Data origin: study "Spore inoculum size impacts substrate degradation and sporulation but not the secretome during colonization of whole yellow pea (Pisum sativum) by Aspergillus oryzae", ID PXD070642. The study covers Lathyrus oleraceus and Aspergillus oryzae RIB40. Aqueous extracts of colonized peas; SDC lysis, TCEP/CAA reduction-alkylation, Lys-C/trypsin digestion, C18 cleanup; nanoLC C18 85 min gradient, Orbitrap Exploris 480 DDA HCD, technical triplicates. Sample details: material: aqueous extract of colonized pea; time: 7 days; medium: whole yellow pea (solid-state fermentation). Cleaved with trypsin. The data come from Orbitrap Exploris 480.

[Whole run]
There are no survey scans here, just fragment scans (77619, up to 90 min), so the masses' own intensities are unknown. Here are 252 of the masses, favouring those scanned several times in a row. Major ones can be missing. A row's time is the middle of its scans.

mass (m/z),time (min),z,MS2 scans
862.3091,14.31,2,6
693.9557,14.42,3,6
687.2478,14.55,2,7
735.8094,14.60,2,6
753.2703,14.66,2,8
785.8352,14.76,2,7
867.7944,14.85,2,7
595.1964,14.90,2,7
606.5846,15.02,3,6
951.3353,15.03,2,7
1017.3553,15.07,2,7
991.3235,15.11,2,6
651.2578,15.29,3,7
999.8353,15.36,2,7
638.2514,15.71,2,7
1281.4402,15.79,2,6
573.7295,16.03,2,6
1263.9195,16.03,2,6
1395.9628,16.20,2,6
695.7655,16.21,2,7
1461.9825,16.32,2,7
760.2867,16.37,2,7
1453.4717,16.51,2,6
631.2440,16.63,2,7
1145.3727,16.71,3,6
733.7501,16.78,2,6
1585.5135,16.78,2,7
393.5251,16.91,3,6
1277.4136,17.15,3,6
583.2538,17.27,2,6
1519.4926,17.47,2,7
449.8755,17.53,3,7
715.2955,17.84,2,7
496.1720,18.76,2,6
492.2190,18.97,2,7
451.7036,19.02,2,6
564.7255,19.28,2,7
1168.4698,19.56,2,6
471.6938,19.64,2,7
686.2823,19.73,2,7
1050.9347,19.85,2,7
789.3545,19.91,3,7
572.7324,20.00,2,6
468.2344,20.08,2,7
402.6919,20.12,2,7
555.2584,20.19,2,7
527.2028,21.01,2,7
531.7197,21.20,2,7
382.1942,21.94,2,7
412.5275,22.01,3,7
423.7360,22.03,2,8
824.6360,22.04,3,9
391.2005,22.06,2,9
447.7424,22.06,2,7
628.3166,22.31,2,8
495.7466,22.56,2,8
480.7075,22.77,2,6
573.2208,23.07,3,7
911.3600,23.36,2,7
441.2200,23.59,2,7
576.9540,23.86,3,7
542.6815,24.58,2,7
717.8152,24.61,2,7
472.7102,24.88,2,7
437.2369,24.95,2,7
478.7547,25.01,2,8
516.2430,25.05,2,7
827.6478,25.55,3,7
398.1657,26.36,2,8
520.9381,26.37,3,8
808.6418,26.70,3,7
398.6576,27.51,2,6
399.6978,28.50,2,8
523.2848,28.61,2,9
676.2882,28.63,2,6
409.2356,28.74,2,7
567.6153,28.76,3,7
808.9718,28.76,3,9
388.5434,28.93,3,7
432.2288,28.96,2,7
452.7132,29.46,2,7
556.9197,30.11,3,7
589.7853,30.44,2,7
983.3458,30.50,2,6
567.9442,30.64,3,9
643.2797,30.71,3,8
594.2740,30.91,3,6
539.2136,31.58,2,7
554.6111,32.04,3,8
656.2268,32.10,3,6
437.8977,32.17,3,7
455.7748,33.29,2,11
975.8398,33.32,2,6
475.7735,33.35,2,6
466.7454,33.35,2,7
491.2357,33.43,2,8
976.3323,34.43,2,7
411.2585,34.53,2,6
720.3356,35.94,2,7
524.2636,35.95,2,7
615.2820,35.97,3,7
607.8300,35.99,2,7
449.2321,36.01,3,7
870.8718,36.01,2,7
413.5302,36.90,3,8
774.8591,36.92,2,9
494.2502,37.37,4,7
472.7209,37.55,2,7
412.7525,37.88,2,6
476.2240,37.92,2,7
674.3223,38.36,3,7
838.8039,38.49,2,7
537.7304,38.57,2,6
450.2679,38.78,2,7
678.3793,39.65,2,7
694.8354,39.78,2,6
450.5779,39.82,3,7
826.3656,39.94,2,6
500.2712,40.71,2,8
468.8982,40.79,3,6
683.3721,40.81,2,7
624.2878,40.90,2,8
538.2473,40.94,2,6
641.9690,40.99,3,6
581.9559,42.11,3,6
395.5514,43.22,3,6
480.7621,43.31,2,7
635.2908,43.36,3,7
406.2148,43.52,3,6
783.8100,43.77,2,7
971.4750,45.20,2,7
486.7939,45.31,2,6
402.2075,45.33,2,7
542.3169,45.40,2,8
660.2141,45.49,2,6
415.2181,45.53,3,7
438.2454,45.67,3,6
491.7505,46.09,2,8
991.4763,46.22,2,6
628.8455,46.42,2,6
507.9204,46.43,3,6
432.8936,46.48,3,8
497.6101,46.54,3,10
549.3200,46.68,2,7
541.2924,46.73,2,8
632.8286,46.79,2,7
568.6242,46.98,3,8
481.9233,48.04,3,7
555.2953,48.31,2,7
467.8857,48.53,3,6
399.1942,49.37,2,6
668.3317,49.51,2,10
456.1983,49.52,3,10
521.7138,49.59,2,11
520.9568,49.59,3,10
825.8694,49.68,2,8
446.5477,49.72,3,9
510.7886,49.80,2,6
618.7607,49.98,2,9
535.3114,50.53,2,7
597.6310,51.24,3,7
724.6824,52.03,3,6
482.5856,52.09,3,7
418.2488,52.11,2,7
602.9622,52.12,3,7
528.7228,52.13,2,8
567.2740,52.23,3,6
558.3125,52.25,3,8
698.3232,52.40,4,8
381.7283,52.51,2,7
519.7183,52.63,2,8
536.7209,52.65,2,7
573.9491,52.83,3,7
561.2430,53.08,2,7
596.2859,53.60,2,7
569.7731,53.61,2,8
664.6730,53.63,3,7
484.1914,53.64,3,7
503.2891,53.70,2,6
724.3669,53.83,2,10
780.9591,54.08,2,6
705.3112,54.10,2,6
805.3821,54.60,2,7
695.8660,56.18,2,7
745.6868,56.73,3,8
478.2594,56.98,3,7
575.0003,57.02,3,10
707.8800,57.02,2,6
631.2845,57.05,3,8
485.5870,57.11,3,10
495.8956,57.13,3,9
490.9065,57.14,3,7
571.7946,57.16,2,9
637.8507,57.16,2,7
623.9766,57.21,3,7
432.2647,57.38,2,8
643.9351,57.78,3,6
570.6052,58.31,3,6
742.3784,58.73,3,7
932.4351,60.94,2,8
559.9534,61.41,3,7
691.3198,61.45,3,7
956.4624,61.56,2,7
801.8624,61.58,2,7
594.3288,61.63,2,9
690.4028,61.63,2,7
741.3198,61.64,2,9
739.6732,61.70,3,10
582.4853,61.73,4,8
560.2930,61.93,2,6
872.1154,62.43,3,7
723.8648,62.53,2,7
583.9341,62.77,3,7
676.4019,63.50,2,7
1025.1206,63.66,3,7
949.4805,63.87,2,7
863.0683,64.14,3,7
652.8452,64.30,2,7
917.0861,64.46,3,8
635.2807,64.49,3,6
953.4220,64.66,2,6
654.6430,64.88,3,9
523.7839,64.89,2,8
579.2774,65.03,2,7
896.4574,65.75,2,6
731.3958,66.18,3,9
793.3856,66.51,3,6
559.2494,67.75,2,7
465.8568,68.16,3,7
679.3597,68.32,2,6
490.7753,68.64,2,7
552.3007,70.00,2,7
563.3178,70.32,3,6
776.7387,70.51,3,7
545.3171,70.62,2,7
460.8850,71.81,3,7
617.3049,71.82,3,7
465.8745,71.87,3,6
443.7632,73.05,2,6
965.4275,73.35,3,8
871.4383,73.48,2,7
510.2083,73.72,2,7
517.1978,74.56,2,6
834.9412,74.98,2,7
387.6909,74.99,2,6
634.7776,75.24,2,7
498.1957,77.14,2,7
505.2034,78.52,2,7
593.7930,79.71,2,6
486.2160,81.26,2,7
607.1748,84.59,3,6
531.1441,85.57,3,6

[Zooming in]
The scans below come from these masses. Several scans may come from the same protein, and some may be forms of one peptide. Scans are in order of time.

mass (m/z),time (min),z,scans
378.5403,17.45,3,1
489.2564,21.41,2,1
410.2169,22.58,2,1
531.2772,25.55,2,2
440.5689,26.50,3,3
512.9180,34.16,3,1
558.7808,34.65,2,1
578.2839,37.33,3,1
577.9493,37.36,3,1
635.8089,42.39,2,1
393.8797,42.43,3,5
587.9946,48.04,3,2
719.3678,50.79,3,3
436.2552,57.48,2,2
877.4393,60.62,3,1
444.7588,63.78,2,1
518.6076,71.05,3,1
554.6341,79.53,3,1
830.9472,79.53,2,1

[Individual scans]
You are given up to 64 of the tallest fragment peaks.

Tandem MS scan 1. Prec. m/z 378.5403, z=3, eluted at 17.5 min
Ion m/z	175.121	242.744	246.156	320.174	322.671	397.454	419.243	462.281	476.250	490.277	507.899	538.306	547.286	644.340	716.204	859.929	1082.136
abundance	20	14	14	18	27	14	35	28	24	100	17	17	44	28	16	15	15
Plausible peptides:
1. RYVAPAETAR, 99%
Protein: DNA, SC010 (AO090010000566, Q2TWG6)
Marked peaks: 175.121 (y1+); 246.156 (y2+); 476.250 (y4+); 547.286 (y5+); 644.340 (y6+); 322.671 (y6++); 320.174 (b2+); 419.243 (b3+); 490.277 (b4+)

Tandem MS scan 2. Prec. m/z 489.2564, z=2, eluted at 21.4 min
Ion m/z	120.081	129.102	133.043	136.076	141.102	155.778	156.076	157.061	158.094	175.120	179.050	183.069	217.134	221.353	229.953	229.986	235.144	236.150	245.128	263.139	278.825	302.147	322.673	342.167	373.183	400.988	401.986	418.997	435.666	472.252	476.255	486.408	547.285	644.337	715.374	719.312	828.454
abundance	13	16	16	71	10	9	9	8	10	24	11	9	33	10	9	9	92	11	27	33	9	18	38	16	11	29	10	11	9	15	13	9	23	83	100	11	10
Against scan 1, this peptide measures about 156.10 Da lighter. The peaks in common include that scan's y1+, y5+, y6+ and y6++. Moved by the same mass: scan 1's b3+ to 263.139 (b2+ here).
Plausible peptides:
1. YVAPAETAR, 99%
Protein: DNA, SC010 (AO090010000566, Q2TWG6)
Marked peaks: 175.120 (y1+); 547.285 (y5+); 644.337 (y6+); 322.673 (y6++); 715.374 (y7+); 263.139 (b2+); 158.094 (y1-NH3+); 245.128 (b2-H2O+); 235.144 (a2+); 136.076 (immonium Y)

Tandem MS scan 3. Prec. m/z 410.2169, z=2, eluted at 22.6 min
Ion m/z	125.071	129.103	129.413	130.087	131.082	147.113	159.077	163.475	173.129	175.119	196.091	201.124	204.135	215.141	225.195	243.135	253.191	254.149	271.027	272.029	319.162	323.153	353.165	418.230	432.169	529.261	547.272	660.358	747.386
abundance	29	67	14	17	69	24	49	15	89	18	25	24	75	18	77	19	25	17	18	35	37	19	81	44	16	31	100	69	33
Plausible peptides:
1. ASIEVDGK picked at isotope +1, 99%
Protein: DNA, SC005 (AO090005001464, Q2UPY0)
Marked peaks: 147.113 (y1+); 204.135 (y2+); 319.162 (y3+); 418.230 (y4+); 547.272 (y5+); 660.358 (y6+); 747.386 (y7+); 159.077 (b2+); 129.103 (y1-H2O+); 130.087 (y1-NH3+); 529.261 (y5-H2O+); 254.149 (b3-H2O+); 131.082 (a2+); 173.129 (SI-CO internal); 201.124 (SI internal); 215.141 (IE-CO internal); 243.135 (IE internal)

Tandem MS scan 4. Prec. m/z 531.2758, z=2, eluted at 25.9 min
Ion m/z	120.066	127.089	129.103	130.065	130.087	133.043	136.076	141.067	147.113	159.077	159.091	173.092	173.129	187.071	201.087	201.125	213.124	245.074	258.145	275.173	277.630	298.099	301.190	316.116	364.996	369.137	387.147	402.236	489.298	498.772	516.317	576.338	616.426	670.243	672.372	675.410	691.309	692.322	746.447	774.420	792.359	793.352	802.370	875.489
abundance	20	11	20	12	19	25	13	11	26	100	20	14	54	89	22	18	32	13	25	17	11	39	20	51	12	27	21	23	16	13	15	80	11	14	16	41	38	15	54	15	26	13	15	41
Plausible peptides:
1. DAEAVSTLQK, 99%
Protein: DNA, SC010 (AO090010000566, Q2TWG6)
Marked peaks: 147.113 (y1+); 275.173 (y2+); 489.298 (y4+); 576.338 (y5+); 675.410 (y6+); 746.447 (y7+); 875.489 (y8+); 187.071 (b2+); 316.116 (b3+); 387.147 (b4+); 129.103 (y1-H2O+); 130.087 (y1-NH3+); 258.145 (y2-NH3+); 298.099 (b3-H2O+); 369.137 (b4-H2O+); 159.077 (a2+); 173.092 (AE-CO internal); 201.087 (AE internal)

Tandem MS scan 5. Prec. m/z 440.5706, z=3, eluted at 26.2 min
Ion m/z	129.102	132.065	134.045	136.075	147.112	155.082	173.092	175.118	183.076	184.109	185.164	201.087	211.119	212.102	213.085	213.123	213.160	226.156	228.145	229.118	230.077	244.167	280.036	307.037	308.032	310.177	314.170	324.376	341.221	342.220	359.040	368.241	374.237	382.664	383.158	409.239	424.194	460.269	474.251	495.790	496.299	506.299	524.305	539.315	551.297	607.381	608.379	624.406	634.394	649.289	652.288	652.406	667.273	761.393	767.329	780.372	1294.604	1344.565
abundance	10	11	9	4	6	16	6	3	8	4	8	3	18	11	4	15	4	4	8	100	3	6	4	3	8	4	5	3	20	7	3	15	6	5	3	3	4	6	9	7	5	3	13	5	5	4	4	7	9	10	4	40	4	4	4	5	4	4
Plausible peptides:
1. EAEAATHGIVPPK, 90%
Protein: Imidazoleglycerol-phosphate dehydratase (AO090701000070, Q2U9D6)
Marked peaks: 147.112 (y1+); 244.167 (y2+); 341.221 (y3+); 460.269 (y9++); 495.790 (y10++); 201.087 (b2+); 767.329 (b8+); 129.102 (y1-H2O+); 226.156 (y2-H2O+); 551.297 (y11-H2O++); 183.076 (b2-H2O+); 383.158 (b4-H2O+); 173.092 (a2+)

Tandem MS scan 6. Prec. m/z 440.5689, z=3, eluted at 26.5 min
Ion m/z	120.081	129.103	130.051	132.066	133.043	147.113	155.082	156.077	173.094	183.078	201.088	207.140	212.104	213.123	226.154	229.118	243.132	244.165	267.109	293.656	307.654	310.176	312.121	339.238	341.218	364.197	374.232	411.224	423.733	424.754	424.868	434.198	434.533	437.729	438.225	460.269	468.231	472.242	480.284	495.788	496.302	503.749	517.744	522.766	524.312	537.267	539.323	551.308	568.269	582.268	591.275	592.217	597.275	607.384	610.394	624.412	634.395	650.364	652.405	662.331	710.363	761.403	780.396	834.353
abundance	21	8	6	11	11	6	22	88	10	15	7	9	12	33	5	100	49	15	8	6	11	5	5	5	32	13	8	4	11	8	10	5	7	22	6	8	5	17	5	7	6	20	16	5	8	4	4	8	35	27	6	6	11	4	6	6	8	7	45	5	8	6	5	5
Same precursor as scan 5 and at about the same time. The peaks in common include scan 5's b2+, y1+, y2+, y3+, y9++ and y10++.
Plausible peptides:
1. EAEAATHGIVPPK, 99%
Protein: Imidazoleglycerol-phosphate dehydratase (AO090701000070, Q2U9D6)
Marked peaks: 147.113 (y1+); 244.165 (y2+); 341.218 (y3+); 610.394 (y6+); 374.232 (y7++); 424.754 (y8++); 460.269 (y9++); 495.788 (y10++); 201.088 (b2+); 129.103 (y1-H2O+); 226.154 (y2-H2O+); 551.308 (y11-H2O++); 183.078 (b2-H2O+); 312.121 (b3-H2O+); 173.094 (a2+)

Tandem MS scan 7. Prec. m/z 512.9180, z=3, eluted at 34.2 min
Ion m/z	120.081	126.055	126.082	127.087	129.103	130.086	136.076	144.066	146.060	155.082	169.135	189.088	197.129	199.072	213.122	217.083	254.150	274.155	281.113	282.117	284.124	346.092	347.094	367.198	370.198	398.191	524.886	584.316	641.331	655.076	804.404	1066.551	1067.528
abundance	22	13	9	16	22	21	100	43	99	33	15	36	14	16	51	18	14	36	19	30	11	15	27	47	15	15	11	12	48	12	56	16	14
Plausible peptides:
1. DTGPVYVYGTGAHAK picked at isotope +1, 90%
Protein: DNA, SC010 (AO090010000566, Q2TWG6)
Marked peaks: 584.316 (y6+); 641.331 (y7+); 804.404 (y8+); 217.083 (b2+); 129.103 (y1-H2O+); 130.086 (y1-NH3+); 199.072 (b2-H2O+); 189.088 (a2+); 254.150 (GPV internal); 136.076 (immonium Y)

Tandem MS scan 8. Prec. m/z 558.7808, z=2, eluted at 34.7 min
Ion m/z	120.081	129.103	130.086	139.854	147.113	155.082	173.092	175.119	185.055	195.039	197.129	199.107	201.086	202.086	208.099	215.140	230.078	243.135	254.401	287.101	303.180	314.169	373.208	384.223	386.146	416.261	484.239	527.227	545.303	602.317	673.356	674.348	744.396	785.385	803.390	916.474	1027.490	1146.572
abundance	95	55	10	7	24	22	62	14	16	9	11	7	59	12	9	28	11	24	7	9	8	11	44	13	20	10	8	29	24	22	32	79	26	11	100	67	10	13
Plausible peptides:
1. AEIEEELQR, 99%
Protein: DNA, SC010 (AO090010000566, Q2TWG6)
Marked peaks: 175.119 (y1+); 303.180 (y2+); 416.261 (y3+); 545.303 (y4+); 674.348 (y5+); 803.390 (y6+); 916.474 (y7+); 201.086 (b2+); 314.169 (b3+); 785.385 (y6-H2O+); 173.092 (a2+); 215.140 (EI-CO internal); 243.135 (EI internal)

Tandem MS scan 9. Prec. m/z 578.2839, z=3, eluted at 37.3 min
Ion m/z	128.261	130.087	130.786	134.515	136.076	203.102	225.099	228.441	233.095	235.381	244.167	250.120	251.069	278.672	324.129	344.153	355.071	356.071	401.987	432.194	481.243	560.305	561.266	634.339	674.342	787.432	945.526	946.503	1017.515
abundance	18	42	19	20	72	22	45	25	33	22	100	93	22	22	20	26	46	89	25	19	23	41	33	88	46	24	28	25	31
Plausible peptides:
1. NYADHITELNNTTPK picked at isotope +2, 90%
Protein: DNA, SC005 (AO090005001464, Q2UPY0)
Marked peaks: 244.167 (y2+); 560.305 (y5+); 674.342 (y6+); 787.432 (y7+); 1017.515 (y9+); 634.339 (y11++); 130.087 (y1-NH3+); 250.120 (a2+); 203.102 (TT internal); 324.129 (ADH internal); 481.243 (HITE internal); 136.076 (immonium Y)

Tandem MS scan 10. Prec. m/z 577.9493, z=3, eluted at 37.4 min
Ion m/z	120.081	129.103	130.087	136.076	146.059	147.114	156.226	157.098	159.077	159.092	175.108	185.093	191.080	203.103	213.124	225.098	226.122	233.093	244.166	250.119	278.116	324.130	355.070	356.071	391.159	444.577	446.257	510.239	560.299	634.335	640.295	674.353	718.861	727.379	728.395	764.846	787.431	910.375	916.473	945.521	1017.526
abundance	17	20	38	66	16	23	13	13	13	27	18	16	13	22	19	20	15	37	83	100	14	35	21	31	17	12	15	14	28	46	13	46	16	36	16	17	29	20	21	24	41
Plausible peptides:
1. NYADHITELNNTTPK picked at isotope +1, 99%
Protein: DNA, SC005 (AO090005001464, Q2UPY0)
Marked peaks: 147.114 (y1+); 244.166 (y2+); 446.257 (y4+); 560.299 (y5+); 674.353 (y6+); 787.431 (y7+); 916.473 (y8+); 1017.526 (y9+); 634.335 (y11++); 727.379 (y13++); 278.116 (b2+); 129.103 (y1-H2O+); 130.087 (y1-NH3+); 718.861 (y13-NH3++); 250.119 (a2+); 175.108 (TT-CO internal); 185.093 (TT-H2O internal); 203.103 (TT internal); 324.130 (ADH internal); 136.076 (immonium Y)

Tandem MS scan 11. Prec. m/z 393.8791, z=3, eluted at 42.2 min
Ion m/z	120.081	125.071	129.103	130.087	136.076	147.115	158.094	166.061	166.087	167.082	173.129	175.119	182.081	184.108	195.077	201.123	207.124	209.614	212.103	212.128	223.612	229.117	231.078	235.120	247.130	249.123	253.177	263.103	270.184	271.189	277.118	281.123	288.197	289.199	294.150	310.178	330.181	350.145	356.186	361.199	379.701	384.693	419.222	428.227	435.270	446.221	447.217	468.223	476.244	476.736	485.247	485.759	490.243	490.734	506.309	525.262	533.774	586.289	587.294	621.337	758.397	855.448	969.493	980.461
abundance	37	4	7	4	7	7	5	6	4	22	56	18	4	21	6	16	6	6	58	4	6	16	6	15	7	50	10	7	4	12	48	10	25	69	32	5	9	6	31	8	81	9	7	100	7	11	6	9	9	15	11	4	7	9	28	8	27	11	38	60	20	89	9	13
Plausible peptides:
1. IPNPHDAFLR, 99%
Protein: DNA, SC005 (AO090005001464, Q2UPY0)
Marked peaks: 175.119 (y1+); 435.270 (y3+); 506.309 (y4+); 621.337 (y5+); 758.397 (y6+); 379.701 (y6++); 855.448 (y7+); 428.227 (y7++); 969.493 (y8+); 485.247 (y8++); 533.774 (y9++); 356.186 (y9+++); 158.094 (y1-NH3+); 419.222 (y7-H2O++); 476.244 (y8-H2O++); 476.736 (y8-NH3++); 525.262 (y9-NH3++); 184.108 (PN-CO internal); 207.124 (PH-CO internal); 212.103 (PN internal); 235.120 (PH internal); 350.145 (PHD internal); 120.081 (immonium F)

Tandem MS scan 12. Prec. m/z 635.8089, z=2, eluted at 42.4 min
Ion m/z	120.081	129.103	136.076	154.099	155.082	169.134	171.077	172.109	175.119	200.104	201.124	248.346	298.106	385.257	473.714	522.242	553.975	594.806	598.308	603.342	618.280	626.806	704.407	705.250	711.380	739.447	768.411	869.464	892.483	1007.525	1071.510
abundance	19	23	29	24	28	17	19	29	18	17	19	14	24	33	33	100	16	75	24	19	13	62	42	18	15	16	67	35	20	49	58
Plausible peptides:
1. QADSTGLM(+15.99)LYR, 99%
Protein: DNA, SC005 (AO090005001464, Q2UPY0)
Marked peaks: 175.119 (y1+); 598.308 (y4+); 711.380 (y5+); 768.411 (y6+); 869.464 (y7+); 1071.510 (y9+); 200.104 (b2+); 1007.525 (y9-CH4SO+); 298.106 (b3-NH3+); 172.109 (a2+); 626.806 (p-H2O++); 136.076 (immonium Y)

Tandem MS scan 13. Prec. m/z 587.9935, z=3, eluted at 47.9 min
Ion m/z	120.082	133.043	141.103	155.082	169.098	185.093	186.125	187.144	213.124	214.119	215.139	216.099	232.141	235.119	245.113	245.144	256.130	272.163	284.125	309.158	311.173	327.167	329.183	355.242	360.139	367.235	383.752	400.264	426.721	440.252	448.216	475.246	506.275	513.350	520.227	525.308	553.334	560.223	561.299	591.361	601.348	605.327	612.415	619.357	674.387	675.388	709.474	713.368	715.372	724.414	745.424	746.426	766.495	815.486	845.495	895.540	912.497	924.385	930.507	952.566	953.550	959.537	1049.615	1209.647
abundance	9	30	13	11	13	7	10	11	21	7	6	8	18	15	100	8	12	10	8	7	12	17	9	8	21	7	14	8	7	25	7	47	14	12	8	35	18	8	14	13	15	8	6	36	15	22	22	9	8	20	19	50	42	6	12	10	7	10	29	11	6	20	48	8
Plausible peptides:
1. PASAILC(+57.02)PGEGPVLRPK, 99%
Protein: DNA, SC005 (AO090005001464, Q2UPY0)
Marked peaks: 400.264 (y3+); 513.350 (y4+); 612.415 (y5+); 709.474 (y6+); 355.242 (y6++); 766.495 (y7+); 383.752 (y7++); 895.540 (y8+); 952.566 (y9+); 1049.615 (y10+); 525.308 (y10++); 1209.647 (y11+); 605.327 (y11++); 169.098 (b2+); 256.130 (b3+); 327.167 (b4+); 440.252 (b5+); 553.334 (b6+); 713.368 (b7+); 745.424 (y14-NH3++); 309.158 (b4-H2O+); 141.103 (a2+); 272.163 (SAI internal); 284.125 (PGE internal); 367.235 (GPVL internal); 133.043 (immonium C(cam))

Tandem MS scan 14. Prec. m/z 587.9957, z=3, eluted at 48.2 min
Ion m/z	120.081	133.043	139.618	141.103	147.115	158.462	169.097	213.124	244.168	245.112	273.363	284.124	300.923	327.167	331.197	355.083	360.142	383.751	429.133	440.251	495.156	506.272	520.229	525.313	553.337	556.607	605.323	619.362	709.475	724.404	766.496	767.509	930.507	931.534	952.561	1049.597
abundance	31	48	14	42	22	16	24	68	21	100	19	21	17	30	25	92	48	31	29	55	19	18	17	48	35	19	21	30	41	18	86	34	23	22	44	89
Same precursor as scan 13 and at about the same time. Shared peaks include scan 13's b5+, b6+, y6+, y7+, y7++, y9+, y10++ and y11++.
Plausible peptides:
1. PASAILC(+57.02)PGEGPVLRPK, 99%
Protein: DNA, SC005 (AO090005001464, Q2UPY0)
Marked peaks: 147.115 (y1+); 244.168 (y2+); 709.475 (y6+); 766.496 (y7+); 383.751 (y7++); 952.561 (y9+); 525.313 (y10++); 605.323 (y11++); 169.097 (b2+); 327.167 (b4+); 440.251 (b5+); 553.337 (b6+); 141.103 (a2+); 284.124 (PGE internal); 133.043 (immonium C(cam))

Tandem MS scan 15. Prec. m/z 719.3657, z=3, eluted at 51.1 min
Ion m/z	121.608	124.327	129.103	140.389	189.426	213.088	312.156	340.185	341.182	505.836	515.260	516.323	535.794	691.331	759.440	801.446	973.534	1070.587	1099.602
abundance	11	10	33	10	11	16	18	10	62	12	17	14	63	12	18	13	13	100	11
Plausible peptides: no confident match

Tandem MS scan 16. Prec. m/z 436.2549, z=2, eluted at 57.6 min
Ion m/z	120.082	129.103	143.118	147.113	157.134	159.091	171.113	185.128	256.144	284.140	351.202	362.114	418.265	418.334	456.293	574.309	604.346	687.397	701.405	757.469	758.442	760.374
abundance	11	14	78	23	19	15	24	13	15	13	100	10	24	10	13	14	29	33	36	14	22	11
Plausible peptides:
1. GLPWSIAK, 80%
Protein: DNA, SC005 (AO090005001464, Q2UPY0), if the peptide is right
Marked peaks: 147.113 (y1+); 418.265 (y4+); 604.346 (y5+); 701.405 (y6+); 351.202 (y6++); 171.113 (b2+); 129.103 (y1-H2O+); 143.118 (a2+); 157.134 (IA-CO internal); 185.128 (IA internal); 256.144 (PW-CO internal); 284.140 (PW internal); 159.091 (immonium W)

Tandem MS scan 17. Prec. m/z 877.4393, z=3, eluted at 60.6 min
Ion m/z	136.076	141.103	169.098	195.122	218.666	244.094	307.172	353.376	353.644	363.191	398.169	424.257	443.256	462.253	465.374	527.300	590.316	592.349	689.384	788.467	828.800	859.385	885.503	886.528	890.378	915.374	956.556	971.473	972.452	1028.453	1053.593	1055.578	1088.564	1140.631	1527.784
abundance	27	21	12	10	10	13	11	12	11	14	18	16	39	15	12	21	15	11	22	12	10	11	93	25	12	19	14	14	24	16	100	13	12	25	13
Plausible peptides:
1. ENATFAQQVIGNDTSPAPVVQVESK picked at isotope +1, 80%
Protein: DNA, SC010 (AO090010000566, Q2TWG6), if the peptide is right
Marked peaks: 363.191 (y3+); 462.253 (y4+); 590.316 (y5+); 689.384 (y6+); 788.467 (y7+); 885.503 (y8+); 443.256 (y8++); 956.556 (y9+); 1053.593 (y10+); 527.300 (y10++); 1140.631 (y11+); 1527.784 (y15+); 244.094 (b2+); 398.169 (b4-H2O+); 971.473 (b9-H2O+); 972.452 (b9-NH3+); 141.103 (PA-CO internal); 169.098 (PA internal); 424.257 (PVVQ internal); 592.349 (PAPVVQ internal)

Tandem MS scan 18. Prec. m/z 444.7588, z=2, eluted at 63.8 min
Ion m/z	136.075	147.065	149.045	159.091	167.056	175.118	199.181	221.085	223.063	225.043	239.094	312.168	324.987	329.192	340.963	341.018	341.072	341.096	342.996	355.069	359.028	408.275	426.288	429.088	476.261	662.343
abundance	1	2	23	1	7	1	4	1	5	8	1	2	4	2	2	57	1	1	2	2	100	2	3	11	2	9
Plausible peptides:
1. IIWFPGR, 90%
Protein: DNA, SC010 (AO090010000566, Q2TWG6)
Marked peaks: 175.118 (y1+); 329.192 (y3+); 476.261 (y4+); 662.343 (y5+); 312.168 (y3-NH3+); 199.181 (a2+); 159.091 (immonium W)

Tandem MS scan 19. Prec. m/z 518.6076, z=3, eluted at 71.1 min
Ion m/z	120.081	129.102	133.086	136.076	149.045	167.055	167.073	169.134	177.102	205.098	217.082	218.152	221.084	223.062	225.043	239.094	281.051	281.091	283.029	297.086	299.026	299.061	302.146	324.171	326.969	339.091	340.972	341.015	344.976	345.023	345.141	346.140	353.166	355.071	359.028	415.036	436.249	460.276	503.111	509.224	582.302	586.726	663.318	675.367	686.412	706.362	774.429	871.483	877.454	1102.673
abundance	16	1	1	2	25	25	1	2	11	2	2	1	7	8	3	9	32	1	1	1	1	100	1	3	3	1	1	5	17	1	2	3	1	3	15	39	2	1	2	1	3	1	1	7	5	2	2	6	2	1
Plausible peptides:
1. GFDTFLPVSQEIAK picked at isotope +2, 85%
Protein: DNA, SC005 (AO090005001464, Q2UPY0)
Marked peaks: 218.152 (y2+); 460.276 (y4+); 675.367 (y6+); 774.429 (y7+); 871.483 (y8+); 436.249 (y8++); 205.098 (b2+); 877.454 (b8+); 129.102 (y1-H2O+); 663.318 (b6-H2O+); 177.102 (a2+); 120.081 (immonium F)

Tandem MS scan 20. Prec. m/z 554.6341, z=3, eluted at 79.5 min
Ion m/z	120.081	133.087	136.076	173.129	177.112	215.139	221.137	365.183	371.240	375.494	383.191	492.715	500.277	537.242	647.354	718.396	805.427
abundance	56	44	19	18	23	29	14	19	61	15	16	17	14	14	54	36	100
Plausible peptides:
1. EIASLASAISAFEPVR picked at isotope +1, 90%
Protein: DNA, SC010 (AO090010000566, Q2TWG6)
Marked peaks: 371.240 (y3+); 500.277 (y4+); 647.354 (y5+); 718.396 (y6+); 805.427 (y7+); 383.191 (b4-H2O+); 215.139 (a2+); 120.081 (immonium F)

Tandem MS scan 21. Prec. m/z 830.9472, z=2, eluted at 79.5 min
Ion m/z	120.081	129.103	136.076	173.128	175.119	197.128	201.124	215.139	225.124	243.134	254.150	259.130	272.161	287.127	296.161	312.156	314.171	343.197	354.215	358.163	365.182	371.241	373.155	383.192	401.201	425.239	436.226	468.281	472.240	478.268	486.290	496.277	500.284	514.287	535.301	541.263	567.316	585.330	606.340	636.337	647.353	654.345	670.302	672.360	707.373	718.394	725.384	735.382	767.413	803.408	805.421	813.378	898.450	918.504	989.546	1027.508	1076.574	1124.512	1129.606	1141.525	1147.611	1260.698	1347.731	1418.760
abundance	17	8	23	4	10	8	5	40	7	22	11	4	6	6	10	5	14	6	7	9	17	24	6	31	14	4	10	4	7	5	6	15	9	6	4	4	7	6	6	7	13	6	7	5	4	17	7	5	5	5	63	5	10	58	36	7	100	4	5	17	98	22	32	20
Plausible peptides:
1. EIASLASAISAFEPVR, 99%
Protein: DNA, SC010 (AO090010000566, Q2TWG6)
Marked peaks: 175.119 (y1+); 371.241 (y3+); 500.284 (y4+); 647.353 (y5+); 718.394 (y6+); 805.421 (y7+); 918.504 (y8+); 989.546 (y9+); 1076.574 (y10+); 1147.611 (y11+); 1260.698 (y12+); 1347.731 (y13+); 1418.760 (y14+); 243.134 (b2+); 314.171 (b3+); 401.201 (b4+); 514.287 (b5+); 585.330 (b6+); 672.360 (b7+); 354.215 (y3-NH3+); 1129.606 (y11-H2O+); 225.124 (b2-H2O+); 296.161 (b3-H2O+); 383.192 (b4-H2O+); 496.277 (b5-H2O+); 567.316 (b6-H2O+); 654.345 (b7-H2O+); 725.384 (b8-H2O+); 215.139 (a2+); 486.290 (a5+); 173.128 (SL-CO internal); 197.128 (PV internal); 201.124 (SL internal); 254.150 (IAS-H2O internal); 272.161 (IAS internal); 343.197 (ASLA internal); 120.081 (immonium F)

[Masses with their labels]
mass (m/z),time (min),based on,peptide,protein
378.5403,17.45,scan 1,RYVAPAETAR,"DNA, SC010 (Q2TWG6)"
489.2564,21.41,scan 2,YVAPAETAR,"DNA, SC010 (Q2TWG6)"
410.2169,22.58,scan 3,ASIEVDGK picked at isotope +1,"DNA, SC005 (Q2UPY0)"
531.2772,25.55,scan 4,DAEAVSTLQK,"DNA, SC010 (Q2TWG6)"
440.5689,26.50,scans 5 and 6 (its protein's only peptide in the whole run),EAEAATHGIVPPK,Imidazoleglycerol-phosphate dehydratase (Q2U9D6) (rests on one peptide)
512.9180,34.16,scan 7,DTGPVYVYGTGAHAK picked at isotope +1,"DNA, SC010 (Q2TWG6)"
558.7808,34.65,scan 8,AEIEEELQR,"DNA, SC010 (Q2TWG6)"
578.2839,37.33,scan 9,NYADHITELNNTTPK picked at isotope +2,"DNA, SC005 (Q2UPY0)"
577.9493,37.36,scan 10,NYADHITELNNTTPK picked at isotope +1,"DNA, SC005 (Q2UPY0)"
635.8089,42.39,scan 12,QADSTGLM(+15.99)LYR,"DNA, SC005 (Q2UPY0)"
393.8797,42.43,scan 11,IPNPHDAFLR,"DNA, SC005 (Q2UPY0)"
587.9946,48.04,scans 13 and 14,PASAILC(+57.02)PGEGPVLRPK,"DNA, SC005 (Q2UPY0)"
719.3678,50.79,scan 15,no label,-
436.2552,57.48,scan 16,GLPWSIAK (uncertain),"DNA, SC005 (Q2UPY0), if the peptide is right"
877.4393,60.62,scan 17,ENATFAQQVIGNDTSPAPVVQVESK picked at isotope +1 (uncertain),"DNA, SC010 (Q2TWG6), if the peptide is right"
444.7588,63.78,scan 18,IIWFPGR,"DNA, SC010 (Q2TWG6)"
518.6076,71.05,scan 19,GFDTFLPVSQEIAK picked at isotope +2,"DNA, SC005 (Q2UPY0)"
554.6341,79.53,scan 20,EIASLASAISAFEPVR picked at isotope +1,"DNA, SC010 (Q2TWG6)"
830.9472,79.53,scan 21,EIASLASAISAFEPVR,"DNA, SC010 (Q2TWG6)"

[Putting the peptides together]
- Scans 1, 2, 4, 7, 8, 18, 20 and 21: 7 peptides of DNA, SC010 (AO090010000566, Q2TWG6). These scans cover residues 7-16, 41-56, 99-113, 212-220, 227-233 and 336-345 of its 380 residues. Scan 17 may belong here too.
- Scans 3, 9, 10, 11, 12, 13, 14 and 19: 6 peptides of DNA, SC005 (AO090005001464, Q2UPY0). These scans cover residues 18-32, 40-56, 119-132, 135-144, 153-163 and 202-209 of its 232 residues. Scan 16 may belong here too.